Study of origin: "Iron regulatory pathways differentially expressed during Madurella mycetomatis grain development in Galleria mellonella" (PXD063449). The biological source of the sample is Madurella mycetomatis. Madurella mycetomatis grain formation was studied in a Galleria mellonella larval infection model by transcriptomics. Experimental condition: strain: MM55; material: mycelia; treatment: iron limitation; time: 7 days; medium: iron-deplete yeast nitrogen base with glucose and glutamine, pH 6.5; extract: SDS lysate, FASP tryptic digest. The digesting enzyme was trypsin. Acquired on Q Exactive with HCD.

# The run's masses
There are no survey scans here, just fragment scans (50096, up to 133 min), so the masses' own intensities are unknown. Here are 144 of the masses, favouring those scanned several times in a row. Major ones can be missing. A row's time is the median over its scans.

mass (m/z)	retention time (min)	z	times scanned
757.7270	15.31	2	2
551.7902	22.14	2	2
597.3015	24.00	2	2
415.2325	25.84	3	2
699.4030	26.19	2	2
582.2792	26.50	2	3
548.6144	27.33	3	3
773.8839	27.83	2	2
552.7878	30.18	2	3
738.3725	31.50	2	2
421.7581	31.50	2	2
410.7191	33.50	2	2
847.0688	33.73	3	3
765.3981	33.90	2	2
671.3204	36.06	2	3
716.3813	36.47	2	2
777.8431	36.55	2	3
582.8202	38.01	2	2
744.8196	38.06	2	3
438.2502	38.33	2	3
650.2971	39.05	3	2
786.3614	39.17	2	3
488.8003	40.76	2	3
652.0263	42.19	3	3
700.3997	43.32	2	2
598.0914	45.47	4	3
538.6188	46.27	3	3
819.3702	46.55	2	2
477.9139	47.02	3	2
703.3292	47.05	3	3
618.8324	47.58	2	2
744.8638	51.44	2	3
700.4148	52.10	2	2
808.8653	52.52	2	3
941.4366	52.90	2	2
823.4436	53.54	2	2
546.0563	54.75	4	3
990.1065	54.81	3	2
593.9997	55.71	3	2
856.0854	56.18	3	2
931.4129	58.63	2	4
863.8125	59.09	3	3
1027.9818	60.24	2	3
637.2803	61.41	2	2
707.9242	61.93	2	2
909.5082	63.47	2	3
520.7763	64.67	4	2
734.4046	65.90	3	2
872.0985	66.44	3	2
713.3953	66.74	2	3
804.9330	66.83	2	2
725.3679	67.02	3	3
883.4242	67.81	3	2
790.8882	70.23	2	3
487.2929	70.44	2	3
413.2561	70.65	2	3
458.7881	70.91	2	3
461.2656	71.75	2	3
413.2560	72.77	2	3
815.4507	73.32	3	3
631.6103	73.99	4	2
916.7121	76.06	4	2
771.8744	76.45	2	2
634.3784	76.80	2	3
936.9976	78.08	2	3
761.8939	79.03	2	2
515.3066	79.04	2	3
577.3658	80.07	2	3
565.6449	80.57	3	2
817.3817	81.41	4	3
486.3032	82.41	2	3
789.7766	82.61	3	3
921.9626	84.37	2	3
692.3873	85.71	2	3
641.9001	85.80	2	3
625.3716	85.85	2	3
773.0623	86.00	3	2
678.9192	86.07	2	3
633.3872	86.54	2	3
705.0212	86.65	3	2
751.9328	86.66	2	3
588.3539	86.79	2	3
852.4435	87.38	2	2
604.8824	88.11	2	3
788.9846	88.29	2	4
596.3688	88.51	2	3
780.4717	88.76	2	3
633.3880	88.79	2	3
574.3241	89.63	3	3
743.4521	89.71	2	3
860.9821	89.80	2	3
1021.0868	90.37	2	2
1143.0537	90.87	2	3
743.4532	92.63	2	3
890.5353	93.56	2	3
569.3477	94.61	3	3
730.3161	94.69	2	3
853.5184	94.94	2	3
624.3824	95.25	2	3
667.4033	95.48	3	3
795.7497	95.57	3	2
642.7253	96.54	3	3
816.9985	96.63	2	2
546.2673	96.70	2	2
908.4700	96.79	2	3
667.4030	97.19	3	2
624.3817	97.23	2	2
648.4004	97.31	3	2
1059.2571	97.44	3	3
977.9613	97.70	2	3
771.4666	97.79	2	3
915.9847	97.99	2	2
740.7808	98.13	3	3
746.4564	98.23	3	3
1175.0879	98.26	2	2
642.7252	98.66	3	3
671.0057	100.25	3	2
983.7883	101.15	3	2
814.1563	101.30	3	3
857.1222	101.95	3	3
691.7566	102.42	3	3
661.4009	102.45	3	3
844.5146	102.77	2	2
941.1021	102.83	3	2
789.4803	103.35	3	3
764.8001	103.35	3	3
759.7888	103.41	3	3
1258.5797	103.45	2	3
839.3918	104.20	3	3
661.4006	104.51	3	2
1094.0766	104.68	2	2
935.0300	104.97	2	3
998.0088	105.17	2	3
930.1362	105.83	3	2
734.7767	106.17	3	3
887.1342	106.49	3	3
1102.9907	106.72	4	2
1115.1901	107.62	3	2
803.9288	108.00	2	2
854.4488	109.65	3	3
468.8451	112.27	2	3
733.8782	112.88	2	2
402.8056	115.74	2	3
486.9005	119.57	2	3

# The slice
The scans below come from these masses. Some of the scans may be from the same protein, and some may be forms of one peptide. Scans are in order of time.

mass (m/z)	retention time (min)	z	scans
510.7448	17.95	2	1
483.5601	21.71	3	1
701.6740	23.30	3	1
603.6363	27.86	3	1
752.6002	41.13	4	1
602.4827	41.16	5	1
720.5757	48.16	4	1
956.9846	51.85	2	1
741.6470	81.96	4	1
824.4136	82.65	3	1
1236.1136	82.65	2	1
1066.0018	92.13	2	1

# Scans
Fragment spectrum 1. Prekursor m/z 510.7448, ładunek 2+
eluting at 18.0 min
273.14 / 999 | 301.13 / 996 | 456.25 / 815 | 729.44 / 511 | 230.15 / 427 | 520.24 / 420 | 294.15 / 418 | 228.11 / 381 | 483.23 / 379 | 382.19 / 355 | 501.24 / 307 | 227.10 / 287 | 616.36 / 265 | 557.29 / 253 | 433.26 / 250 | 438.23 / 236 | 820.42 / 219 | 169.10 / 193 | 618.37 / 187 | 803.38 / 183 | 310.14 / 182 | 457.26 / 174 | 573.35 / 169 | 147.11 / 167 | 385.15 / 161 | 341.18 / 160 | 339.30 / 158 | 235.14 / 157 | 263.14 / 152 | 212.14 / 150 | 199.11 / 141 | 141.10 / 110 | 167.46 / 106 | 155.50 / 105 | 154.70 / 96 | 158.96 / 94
What each peak is: y(1)+ (147.11) | y(2)-CH4SO+ (230.15) | a(2)+ (273.14) | y(2)+ (294.15) | b(2)+ (301.13) | b(3)-H2O+ (382.19) | y(4)-CH4SO+ (456.25) | b(4)-H2O+ (483.23) | b(4)+ (501.24) | y(4)+ (520.24) | y(5)-CH4SO+ (557.29)
Top hit: HYVTPEM[Oxidation]K
Conf.: confident, 98%
Source protein: Ran-specific GTPase-activating protein 1 (MMYC01_207485, A0A175VXM7)

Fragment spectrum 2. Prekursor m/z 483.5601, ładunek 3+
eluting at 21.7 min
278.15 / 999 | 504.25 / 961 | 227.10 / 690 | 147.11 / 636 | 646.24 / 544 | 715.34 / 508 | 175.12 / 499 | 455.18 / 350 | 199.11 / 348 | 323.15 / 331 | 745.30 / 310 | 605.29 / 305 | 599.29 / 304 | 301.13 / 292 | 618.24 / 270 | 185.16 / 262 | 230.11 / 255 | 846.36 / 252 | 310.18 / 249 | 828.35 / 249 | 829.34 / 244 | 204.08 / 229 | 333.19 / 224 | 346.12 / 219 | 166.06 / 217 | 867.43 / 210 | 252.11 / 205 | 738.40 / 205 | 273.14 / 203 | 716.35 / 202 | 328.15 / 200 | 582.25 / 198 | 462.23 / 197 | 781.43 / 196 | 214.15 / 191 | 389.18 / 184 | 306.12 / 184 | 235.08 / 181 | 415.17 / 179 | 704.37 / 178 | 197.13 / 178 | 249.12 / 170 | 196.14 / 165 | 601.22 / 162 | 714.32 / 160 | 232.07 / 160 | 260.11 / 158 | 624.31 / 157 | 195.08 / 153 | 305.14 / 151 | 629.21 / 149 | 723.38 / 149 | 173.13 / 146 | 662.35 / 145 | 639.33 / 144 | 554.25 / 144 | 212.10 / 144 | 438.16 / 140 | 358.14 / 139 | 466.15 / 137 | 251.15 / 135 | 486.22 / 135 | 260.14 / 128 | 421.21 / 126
What each peak is: y(1)+ (147.11) | b(2)+ (260.11) | y(2)-H2O+ (260.14) | y(2)+ (278.15) | int(ANH) (323.15) | int(TPE) (328.15) | int(C[Carbamidomethyl]AN) (346.12) | int(PEM) (358.14) | y(3)-H2O+ (389.18) | int(NHY) (415.17) | y(4)+ (504.25) | a(5)+ (554.25) | b(5)+ (582.25) | y(5)+ (605.29) | y(6)+ (704.37) | b(6)+ (745.30) | y(7)+ (867.43)
Top hit: VC[Carbamidomethyl]ANHYVTPEMK
Conf.: confident, 99%
Source protein: Ran-specific GTPase-activating protein 1 (MMYC01_207485, A0A175VXM7)

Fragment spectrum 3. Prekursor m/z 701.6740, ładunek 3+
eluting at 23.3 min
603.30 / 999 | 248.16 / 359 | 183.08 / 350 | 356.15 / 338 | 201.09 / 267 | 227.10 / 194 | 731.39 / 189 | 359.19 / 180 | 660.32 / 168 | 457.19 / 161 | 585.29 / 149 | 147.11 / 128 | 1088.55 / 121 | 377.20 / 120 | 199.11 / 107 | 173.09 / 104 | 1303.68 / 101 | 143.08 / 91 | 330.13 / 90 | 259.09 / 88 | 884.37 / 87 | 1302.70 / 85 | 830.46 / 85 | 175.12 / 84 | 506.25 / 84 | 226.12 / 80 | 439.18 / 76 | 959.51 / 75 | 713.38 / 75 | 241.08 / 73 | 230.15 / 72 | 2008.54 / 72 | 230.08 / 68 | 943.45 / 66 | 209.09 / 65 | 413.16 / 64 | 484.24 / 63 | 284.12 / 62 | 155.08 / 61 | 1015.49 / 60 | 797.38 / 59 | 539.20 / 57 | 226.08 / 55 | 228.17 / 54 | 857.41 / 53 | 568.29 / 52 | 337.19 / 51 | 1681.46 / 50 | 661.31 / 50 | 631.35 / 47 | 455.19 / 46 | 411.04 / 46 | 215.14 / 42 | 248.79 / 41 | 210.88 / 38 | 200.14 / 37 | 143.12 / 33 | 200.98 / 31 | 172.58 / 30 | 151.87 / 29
What each peak is: y(1)+ (147.11) | a(2)+ (173.09) | b(2)-H2O+ (183.08) | int(PE-CO) (199.11) | b(2)+ (201.09) | int(PE-H2O) (209.09) | int(TL) (215.14) | int(PE) (227.10) | int(VK) (228.17) | int(ND) (230.08) | y(2)-H2O+ (230.15) | int(EE-H2O) (241.08) | y(2)+ (248.16) | int(EE) (259.09) | b(3)+ (330.13) | int(PEE) (356.15) | y(3)-H2O+ (359.19) | y(3)+ (377.20) | int(PEET) (457.19) | int(KPEE) (484.24) | y(4)+ (506.25) | y(5)-H2O+ (585.29) | y(5)+ (603.30) | y(6)-H2O+ (713.38) | y(6)+ (731.39) | y(7)+ (830.46) | b(8)-H2O+ (884.37) | y(16)-NH3++ (943.45) | y(8)+ (959.51) | y(9)+ (1088.55)
Top hit: [Acetyl]-SAENDNKTLEEVKPEETK
Conf.: confident, 99%
Source protein: Ran-specific GTPase-activating protein 1 (MMYC01_207485, A0A175VXM7)

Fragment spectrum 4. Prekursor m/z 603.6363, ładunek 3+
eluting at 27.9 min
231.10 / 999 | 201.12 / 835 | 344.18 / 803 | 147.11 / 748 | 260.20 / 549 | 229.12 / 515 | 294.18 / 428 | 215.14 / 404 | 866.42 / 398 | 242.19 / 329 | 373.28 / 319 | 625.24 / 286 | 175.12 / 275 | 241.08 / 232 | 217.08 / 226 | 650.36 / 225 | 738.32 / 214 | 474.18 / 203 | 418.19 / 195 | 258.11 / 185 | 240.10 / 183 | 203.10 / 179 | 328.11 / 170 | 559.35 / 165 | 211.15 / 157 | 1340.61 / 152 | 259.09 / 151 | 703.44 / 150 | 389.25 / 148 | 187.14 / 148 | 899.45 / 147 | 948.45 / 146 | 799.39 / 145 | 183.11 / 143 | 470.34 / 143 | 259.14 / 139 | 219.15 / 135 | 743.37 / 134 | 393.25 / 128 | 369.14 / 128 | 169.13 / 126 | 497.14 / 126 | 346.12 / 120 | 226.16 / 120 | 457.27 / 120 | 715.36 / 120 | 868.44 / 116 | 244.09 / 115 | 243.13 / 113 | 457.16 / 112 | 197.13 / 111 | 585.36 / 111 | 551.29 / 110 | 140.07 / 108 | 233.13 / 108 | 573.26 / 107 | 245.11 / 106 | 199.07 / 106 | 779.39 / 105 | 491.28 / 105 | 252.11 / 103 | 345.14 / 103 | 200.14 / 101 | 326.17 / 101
What each peak is: y(1)+ (147.11) | y(3)++ (197.13) | a(2)+ (201.12) | b(2)+ (229.12) | y(2)+ (294.18) | int(EES-H2O) (328.11) | int(TNE) (345.14) | int(EES) (346.12) | y(3)+ (393.25) | int(TNEE) (474.18) | y(5)+ (650.36) | y(6)+ (779.39) | y(7)+ (866.42)
Top hit: VEIKTNEESEEQVFK
Conf.: confident, 99%
Source protein: Ran-specific GTPase-activating protein 1 (MMYC01_207485, A0A175VXM7)

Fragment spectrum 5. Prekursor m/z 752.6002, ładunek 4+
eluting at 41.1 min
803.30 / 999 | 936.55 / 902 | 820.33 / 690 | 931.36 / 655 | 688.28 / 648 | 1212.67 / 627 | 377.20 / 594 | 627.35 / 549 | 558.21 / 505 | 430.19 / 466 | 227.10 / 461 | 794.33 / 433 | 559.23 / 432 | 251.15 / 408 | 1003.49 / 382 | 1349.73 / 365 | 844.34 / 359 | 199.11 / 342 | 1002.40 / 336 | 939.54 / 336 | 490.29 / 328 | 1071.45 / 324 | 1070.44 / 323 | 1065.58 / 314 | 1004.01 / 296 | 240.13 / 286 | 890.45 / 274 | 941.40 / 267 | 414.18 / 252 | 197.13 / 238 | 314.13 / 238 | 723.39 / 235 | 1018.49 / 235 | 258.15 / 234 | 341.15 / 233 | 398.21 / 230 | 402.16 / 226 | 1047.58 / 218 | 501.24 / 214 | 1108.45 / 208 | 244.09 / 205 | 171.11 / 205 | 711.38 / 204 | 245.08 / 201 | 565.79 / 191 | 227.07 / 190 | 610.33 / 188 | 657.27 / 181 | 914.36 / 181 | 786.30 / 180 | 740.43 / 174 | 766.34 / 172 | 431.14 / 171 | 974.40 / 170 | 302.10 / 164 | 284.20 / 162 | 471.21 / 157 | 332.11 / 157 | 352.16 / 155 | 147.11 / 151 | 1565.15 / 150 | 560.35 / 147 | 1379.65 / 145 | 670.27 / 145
What each peak is: y(1)+ (147.11) | int(PV) (197.13) | int(PE-CO) (199.11) | int(DE-H2O) (227.07) | int(PE) (227.10) | b(2)-H2O+ (240.13) | int(DQ) (244.09) | int(DE) (245.08) | int(IH) (251.15) | b(2)+ (258.15) | int(EGD) (302.10) | int(PES) (314.13) | int(SED) (332.11) | int(DVH) (352.16) | y(3)+ (377.20) | b(7)++ (402.16) | int(HFE) (414.18) | b(4)+ (430.19) | int(EGDE) (431.14) | y(4)+ (490.29) | int(PESED) (558.21) | b(5)+ (559.23) | int(PVIHL) (560.35) | y(5)-NH3+ (610.33) | y(5)+ (627.35) | int(PESEDV) (657.27) | b(6)-H2O+ (670.27) | b(6)+ (688.28) | y(6)+ (740.43) | b(7)+ (803.30) | y(15)++ (890.45) | b(8)+ (931.36) | y(8)+ (936.55) | b(9)+ (1002.40) | y(17)++ (1003.49) | y(9)-H2O+ (1047.58) | y(9)+ (1065.58) | y(10)+ (1212.67) | y(11)+ (1349.73)
Top hit: KEGDEEDQAPESEDVHFEPVIHLTEK
Conf.: confident, 99%
Source protein: Ran-specific GTPase-activating protein 1 (MMYC01_207485, A0A175VXM7)

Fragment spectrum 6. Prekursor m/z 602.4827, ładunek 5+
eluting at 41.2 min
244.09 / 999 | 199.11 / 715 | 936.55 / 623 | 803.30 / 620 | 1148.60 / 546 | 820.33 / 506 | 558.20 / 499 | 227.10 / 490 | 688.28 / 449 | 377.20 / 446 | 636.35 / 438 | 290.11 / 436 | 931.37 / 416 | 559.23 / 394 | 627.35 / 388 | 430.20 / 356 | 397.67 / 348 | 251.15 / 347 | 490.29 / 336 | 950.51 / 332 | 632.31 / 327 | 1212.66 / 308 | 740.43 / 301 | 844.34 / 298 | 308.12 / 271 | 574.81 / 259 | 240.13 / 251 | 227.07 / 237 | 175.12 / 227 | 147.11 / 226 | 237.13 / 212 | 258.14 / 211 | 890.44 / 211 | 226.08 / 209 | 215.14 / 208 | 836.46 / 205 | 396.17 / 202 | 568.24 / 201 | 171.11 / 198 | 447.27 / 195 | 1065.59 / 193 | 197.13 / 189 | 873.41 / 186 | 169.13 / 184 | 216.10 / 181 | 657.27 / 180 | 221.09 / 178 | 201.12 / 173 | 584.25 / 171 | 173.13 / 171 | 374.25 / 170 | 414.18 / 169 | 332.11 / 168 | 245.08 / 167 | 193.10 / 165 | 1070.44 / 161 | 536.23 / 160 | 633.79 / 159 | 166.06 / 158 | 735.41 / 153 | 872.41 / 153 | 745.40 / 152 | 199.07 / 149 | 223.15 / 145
What each peak is: y(1)+ (147.11) | y(4)-NH3++ (237.13) | b(2)-H2O+ (240.13) | b(2)+ (258.14) | int(SED) (332.11) | y(3)+ (377.20) | b(4)+ (430.20) | int(PVIH) (447.27) | y(4)+ (490.29) | int(PESED) (558.20) | b(5)+ (559.23) | y(5)+ (627.35) | int(PESEDV) (657.27) | b(6)+ (688.28) | y(6)+ (740.43) | b(7)+ (803.30) | y(15)++ (890.44) | b(8)+ (931.37) | y(8)+ (936.55) | y(9)+ (1065.59) | y(10)+ (1212.66)
Top hit: KEGDEEDQAPESEDVHFEPVIHLTEK as its M+1 isotope
Conf.: confident, 99%
Source protein: Ran-specific GTPase-activating protein 1 (MMYC01_207485, A0A175VXM7)

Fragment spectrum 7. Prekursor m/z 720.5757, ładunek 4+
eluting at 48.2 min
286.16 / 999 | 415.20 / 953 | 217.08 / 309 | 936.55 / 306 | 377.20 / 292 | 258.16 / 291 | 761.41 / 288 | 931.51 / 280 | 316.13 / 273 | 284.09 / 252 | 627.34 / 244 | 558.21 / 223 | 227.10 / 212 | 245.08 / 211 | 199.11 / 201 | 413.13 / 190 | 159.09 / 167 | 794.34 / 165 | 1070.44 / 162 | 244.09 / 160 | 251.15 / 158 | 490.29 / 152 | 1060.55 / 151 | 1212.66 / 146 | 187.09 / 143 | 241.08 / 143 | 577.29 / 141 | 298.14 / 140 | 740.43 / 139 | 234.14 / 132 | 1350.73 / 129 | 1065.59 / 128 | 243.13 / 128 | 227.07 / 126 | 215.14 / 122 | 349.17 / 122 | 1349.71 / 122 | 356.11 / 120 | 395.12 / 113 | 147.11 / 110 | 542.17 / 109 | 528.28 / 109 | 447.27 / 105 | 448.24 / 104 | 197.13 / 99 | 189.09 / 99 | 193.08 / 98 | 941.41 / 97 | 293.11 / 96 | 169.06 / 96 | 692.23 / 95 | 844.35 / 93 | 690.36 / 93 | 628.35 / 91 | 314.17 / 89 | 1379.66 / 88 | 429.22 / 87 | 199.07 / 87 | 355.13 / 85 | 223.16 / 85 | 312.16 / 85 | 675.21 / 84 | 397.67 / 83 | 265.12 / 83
Relative to scan 5, the neutral mass is about 128.10 Da lighter. The peaks in common include that scan's y(3)+, y(4)+, y(5)+, y(6)+, y(8)+, y(9)+, y(10)+ and y(11)+. Moved by the same mass: scan 5's b(7)+ to 675.21 (b(6)+ here).
What each peak is: y(1)+ (147.11) | b(2)-H2O+ (169.06) | b(3)-H2O+ (284.09) | int(APE) (298.14) | y(5)++ (314.17) | y(3)+ (377.20) | b(4)-H2O+ (413.13) | int(PVIH) (447.27) | y(4)+ (490.29) | b(5)-H2O+ (542.17) | int(PESED) (558.21) | y(5)+ (627.34) | b(6)+ (675.21) | y(6)+ (740.43) | y(8)+ (936.55) | y(9)+ (1065.59) | b(19)++ (1070.44) | y(10)+ (1212.66) | y(11)+ (1349.71)
Top hit: EGDEEDQAPESEDVHFEPVIHLTEK
Conf.: probable, 90%
Source protein: Ran-specific GTPase-activating protein 1 (MMYC01_207485, A0A175VXM7)

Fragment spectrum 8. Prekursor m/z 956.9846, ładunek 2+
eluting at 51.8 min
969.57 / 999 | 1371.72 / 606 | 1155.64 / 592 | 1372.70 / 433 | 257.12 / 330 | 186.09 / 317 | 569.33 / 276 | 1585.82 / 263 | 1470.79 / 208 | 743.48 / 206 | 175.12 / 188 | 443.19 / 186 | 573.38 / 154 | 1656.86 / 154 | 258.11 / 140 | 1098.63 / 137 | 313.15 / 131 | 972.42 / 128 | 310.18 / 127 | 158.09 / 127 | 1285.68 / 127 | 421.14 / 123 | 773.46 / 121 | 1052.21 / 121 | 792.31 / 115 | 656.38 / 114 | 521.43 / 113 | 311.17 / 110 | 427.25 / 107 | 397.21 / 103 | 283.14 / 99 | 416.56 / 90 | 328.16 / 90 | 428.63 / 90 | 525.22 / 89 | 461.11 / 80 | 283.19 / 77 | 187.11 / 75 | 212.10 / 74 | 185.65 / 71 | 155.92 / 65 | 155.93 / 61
What each peak is: a(2)+ (158.09) | y(1)+ (175.12) | b(2)+ (186.09) | int(VS) (187.11) | b(3)+ (257.12) | int(AAD) (258.11) | b(4)+ (328.16) | int(PEAV) (397.21) | b(5)+ (443.19) | b(6)-NH3+ (525.22) | y(7)+ (743.48) | y(9)+ (969.57) | y(10)+ (1098.63) | y(11)+ (1155.64) | y(13)+ (1371.72) | y(14)+ (1470.79) | y(15)+ (1585.82) | y(16)+ (1656.86)
Top hit: NAAADVSEGEPEAVTLAIR
Conf.: confident, 99%
Source protein: Ran-specific GTPase-activating protein 1 (MMYC01_207485, A0A175VXM7)

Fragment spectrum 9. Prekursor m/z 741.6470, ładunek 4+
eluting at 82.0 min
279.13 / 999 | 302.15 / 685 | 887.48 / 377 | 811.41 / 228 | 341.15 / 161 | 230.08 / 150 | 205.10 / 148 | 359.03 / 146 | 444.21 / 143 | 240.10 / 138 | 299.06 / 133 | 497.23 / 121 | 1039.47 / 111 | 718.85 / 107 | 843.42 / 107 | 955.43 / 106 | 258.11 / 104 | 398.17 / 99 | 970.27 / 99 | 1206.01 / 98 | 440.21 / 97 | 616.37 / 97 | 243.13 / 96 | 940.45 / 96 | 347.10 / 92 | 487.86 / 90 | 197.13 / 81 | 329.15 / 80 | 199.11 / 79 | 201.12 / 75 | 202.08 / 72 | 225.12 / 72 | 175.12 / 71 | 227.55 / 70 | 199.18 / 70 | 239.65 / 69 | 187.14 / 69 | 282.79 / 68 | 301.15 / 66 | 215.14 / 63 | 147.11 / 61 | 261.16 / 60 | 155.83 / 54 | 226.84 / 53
What each peak is: no ion series assigned
Top hit: no peptide assigned

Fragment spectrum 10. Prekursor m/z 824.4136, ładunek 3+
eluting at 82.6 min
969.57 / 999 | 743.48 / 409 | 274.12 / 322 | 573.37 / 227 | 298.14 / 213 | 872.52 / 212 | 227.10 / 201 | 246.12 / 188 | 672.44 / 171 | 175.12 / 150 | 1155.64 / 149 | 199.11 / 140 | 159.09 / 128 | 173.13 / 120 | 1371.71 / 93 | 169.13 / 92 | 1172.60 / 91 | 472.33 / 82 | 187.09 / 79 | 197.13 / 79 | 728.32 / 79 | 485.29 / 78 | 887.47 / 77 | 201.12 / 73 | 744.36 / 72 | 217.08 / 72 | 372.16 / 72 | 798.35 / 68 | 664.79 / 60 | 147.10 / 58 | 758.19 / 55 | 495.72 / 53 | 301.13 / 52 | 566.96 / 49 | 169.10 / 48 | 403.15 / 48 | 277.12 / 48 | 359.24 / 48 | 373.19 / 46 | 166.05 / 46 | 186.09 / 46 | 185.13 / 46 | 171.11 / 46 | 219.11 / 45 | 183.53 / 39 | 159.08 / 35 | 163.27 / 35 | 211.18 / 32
Against scan 8, the neutral mass is about 558.26 Da heavier. Recurring here: that scan's y(1)+, y(7)+, y(9)+, y(11)+ and y(13)+. Moved by the same mass: that scan's b(2)+ to 744.36 (b(6)+ here).
What each peak is: imm. W (159.09) | int(AV) (171.11) | int(VT-CO) (173.13) | y(1)+ (175.12) | int(LA) (185.13) | int(NA) (186.09) | int(EP-CO) (199.11) | int(VT) (201.12) | int(SE) (217.08) | int(EP) (227.10) | a(2)+ (246.12) | b(2)+ (274.12) | int(PEA) (298.14) | int(WN) (301.13) | y(3)+ (359.24) | int(WNA) (372.16) | b(3)+ (373.19) | y(4)+ (472.33) | y(9)++ (485.29) | y(5)+ (573.37) | y(6)+ (672.44) | y(7)+ (743.48) | b(6)+ (744.36) | b(7)-NH3+ (798.35) | y(8)+ (872.52) | y(9)+ (969.57) | y(11)+ (1155.64) | y(13)+ (1371.71)
Top hit: SWVWNAAADVSEGEPEAVTLAIR
Conf.: confident, 99%
Source protein: Ran-specific GTPase-activating protein 1 (MMYC01_207485, A0A175VXM7)

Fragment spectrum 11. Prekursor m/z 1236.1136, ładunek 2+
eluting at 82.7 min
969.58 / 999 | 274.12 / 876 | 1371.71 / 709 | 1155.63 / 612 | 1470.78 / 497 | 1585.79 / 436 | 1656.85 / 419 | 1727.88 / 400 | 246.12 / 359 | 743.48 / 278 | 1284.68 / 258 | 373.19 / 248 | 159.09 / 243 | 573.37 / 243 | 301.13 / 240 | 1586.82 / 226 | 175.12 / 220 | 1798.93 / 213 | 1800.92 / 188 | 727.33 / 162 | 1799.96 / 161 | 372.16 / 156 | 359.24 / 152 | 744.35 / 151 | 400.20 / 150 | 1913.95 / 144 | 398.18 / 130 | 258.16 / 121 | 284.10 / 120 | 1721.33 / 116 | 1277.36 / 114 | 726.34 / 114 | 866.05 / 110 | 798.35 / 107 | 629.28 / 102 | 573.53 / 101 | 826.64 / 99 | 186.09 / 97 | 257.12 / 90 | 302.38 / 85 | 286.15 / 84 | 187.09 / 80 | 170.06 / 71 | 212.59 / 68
Same neutral mass as scan 10, at another charge and at about the same time. Recurring here: scan 10's b(6)+, y(1)+, y(3)+, y(5)+, y(7)+, y(9)+, y(11)+ and y(13)+.
What each peak is: imm. W (159.09) | y(1)+ (175.12) | int(NA) (186.09) | a(2)+ (246.12) | int(NAA) (257.12) | int(WV-CO) (258.16) | b(2)+ (274.12) | int(WV) (286.15) | int(WN) (301.13) | y(3)+ (359.24) | b(3)+ (373.19) | int(VWN) (400.20) | y(5)+ (573.37) | b(6)-H2O+ (726.34) | b(6)-NH3+ (727.33) | y(7)+ (743.48) | b(6)+ (744.35) | b(7)-NH3+ (798.35) | y(9)+ (969.58) | y(11)+ (1155.63) | y(12)+ (1284.68) | y(13)+ (1371.71) | y(14)+ (1470.78) | y(15)+ (1585.79) | y(16)+ (1656.85) | y(17)+ (1727.88) | y(18)+ (1798.93)
Top hit: SWVWNAAADVSEGEPEAVTLAIR
Conf.: confident, 99%
Source protein: Ran-specific GTPase-activating protein 1 (MMYC01_207485, A0A175VXM7)

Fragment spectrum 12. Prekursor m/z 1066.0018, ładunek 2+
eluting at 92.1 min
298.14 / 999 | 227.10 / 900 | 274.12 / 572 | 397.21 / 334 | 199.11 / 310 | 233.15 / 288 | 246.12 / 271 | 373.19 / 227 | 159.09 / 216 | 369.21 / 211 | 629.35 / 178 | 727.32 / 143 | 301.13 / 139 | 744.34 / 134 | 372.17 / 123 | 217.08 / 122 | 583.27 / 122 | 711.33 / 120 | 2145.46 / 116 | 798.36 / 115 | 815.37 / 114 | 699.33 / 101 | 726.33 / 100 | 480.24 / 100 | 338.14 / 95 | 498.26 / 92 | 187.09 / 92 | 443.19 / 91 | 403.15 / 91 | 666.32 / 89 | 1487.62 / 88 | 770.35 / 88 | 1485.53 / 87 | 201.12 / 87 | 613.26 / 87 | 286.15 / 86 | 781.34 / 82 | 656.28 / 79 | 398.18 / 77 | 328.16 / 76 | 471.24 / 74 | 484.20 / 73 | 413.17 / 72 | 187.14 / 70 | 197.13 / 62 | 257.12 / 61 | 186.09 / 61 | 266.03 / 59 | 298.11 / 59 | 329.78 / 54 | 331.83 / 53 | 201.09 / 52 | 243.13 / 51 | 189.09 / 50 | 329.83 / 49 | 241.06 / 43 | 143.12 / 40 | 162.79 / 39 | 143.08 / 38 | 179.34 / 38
Relative to scan 11, this peptide measures about 340.22 Da lighter. The peaks in common include scan 11's b(2)+, b(3)+ and b(6)+. Shifted by that mass: scan 11's y(5)+ to 233.15 (y(2)+ here), y(9)+ to 629.35 (y(6)+ here).
What each peak is: imm. W (159.09) | y(2)+ (233.15) | a(2)+ (246.12) | int(NAA) (257.12) | b(2)+ (274.12) | int(PEA) (298.14) | int(WNA) (372.17) | b(3)+ (373.19) | int(PEAV) (397.21) | int(SEGE) (403.15) | int(EGEP) (413.17) | int(VWNA) (471.24) | int(PEAVT) (498.26) | y(6)+ (629.35) | b(5)-NH3+ (656.28) | b(6)-H2O+ (726.33) | b(6)-NH3+ (727.32) | b(6)+ (744.34) | b(7)-NH3+ (798.36)
Top hit: SWVWNAAADVSEGEPEAVTL
Conf.: probable, 90%
Source protein: Ran-specific GTPase-activating protein 1 (MMYC01_207485, A0A175VXM7)

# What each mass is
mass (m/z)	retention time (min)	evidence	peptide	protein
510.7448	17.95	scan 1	HYVTPEM[Oxidation]K	Ran-specific GTPase-activating protein 1 (A0A175VXM7)
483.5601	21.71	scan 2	VC[Carbamidomethyl]ANHYVTPEMK	Ran-specific GTPase-activating protein 1 (A0A175VXM7)
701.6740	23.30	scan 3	[Acetyl]-SAENDNKTLEEVKPEETK	Ran-specific GTPase-activating protein 1 (A0A175VXM7)
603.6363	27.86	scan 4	VEIKTNEESEEQVFK	Ran-specific GTPase-activating protein 1 (A0A175VXM7)
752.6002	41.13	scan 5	KEGDEEDQAPESEDVHFEPVIHLTEK	Ran-specific GTPase-activating protein 1 (A0A175VXM7)
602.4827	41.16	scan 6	KEGDEEDQAPESEDVHFEPVIHLTEK as its M+1 isotope	Ran-specific GTPase-activating protein 1 (A0A175VXM7)
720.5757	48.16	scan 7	EGDEEDQAPESEDVHFEPVIHLTEK	Ran-specific GTPase-activating protein 1 (A0A175VXM7)
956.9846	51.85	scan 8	NAAADVSEGEPEAVTLAIR	Ran-specific GTPase-activating protein 1 (A0A175VXM7)
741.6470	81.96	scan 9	unlabelled	-
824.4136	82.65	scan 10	SWVWNAAADVSEGEPEAVTLAIR	Ran-specific GTPase-activating protein 1 (A0A175VXM7)
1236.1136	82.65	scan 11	SWVWNAAADVSEGEPEAVTLAIR	Ran-specific GTPase-activating protein 1 (A0A175VXM7)
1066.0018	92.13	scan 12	SWVWNAAADVSEGEPEAVTL	Ran-specific GTPase-activating protein 1 (A0A175VXM7)

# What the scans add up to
- Scans 1, 2, 3, 4, 5, 6, 7, 8, 10, 11 and 12: 9 peptides of Ran-specific GTPase-activating protein 1 (MMYC01_207485, A0A175VXM7). These scans cover residues 2-19, 80-120, 166-177 and 187-209 of its 250 residues.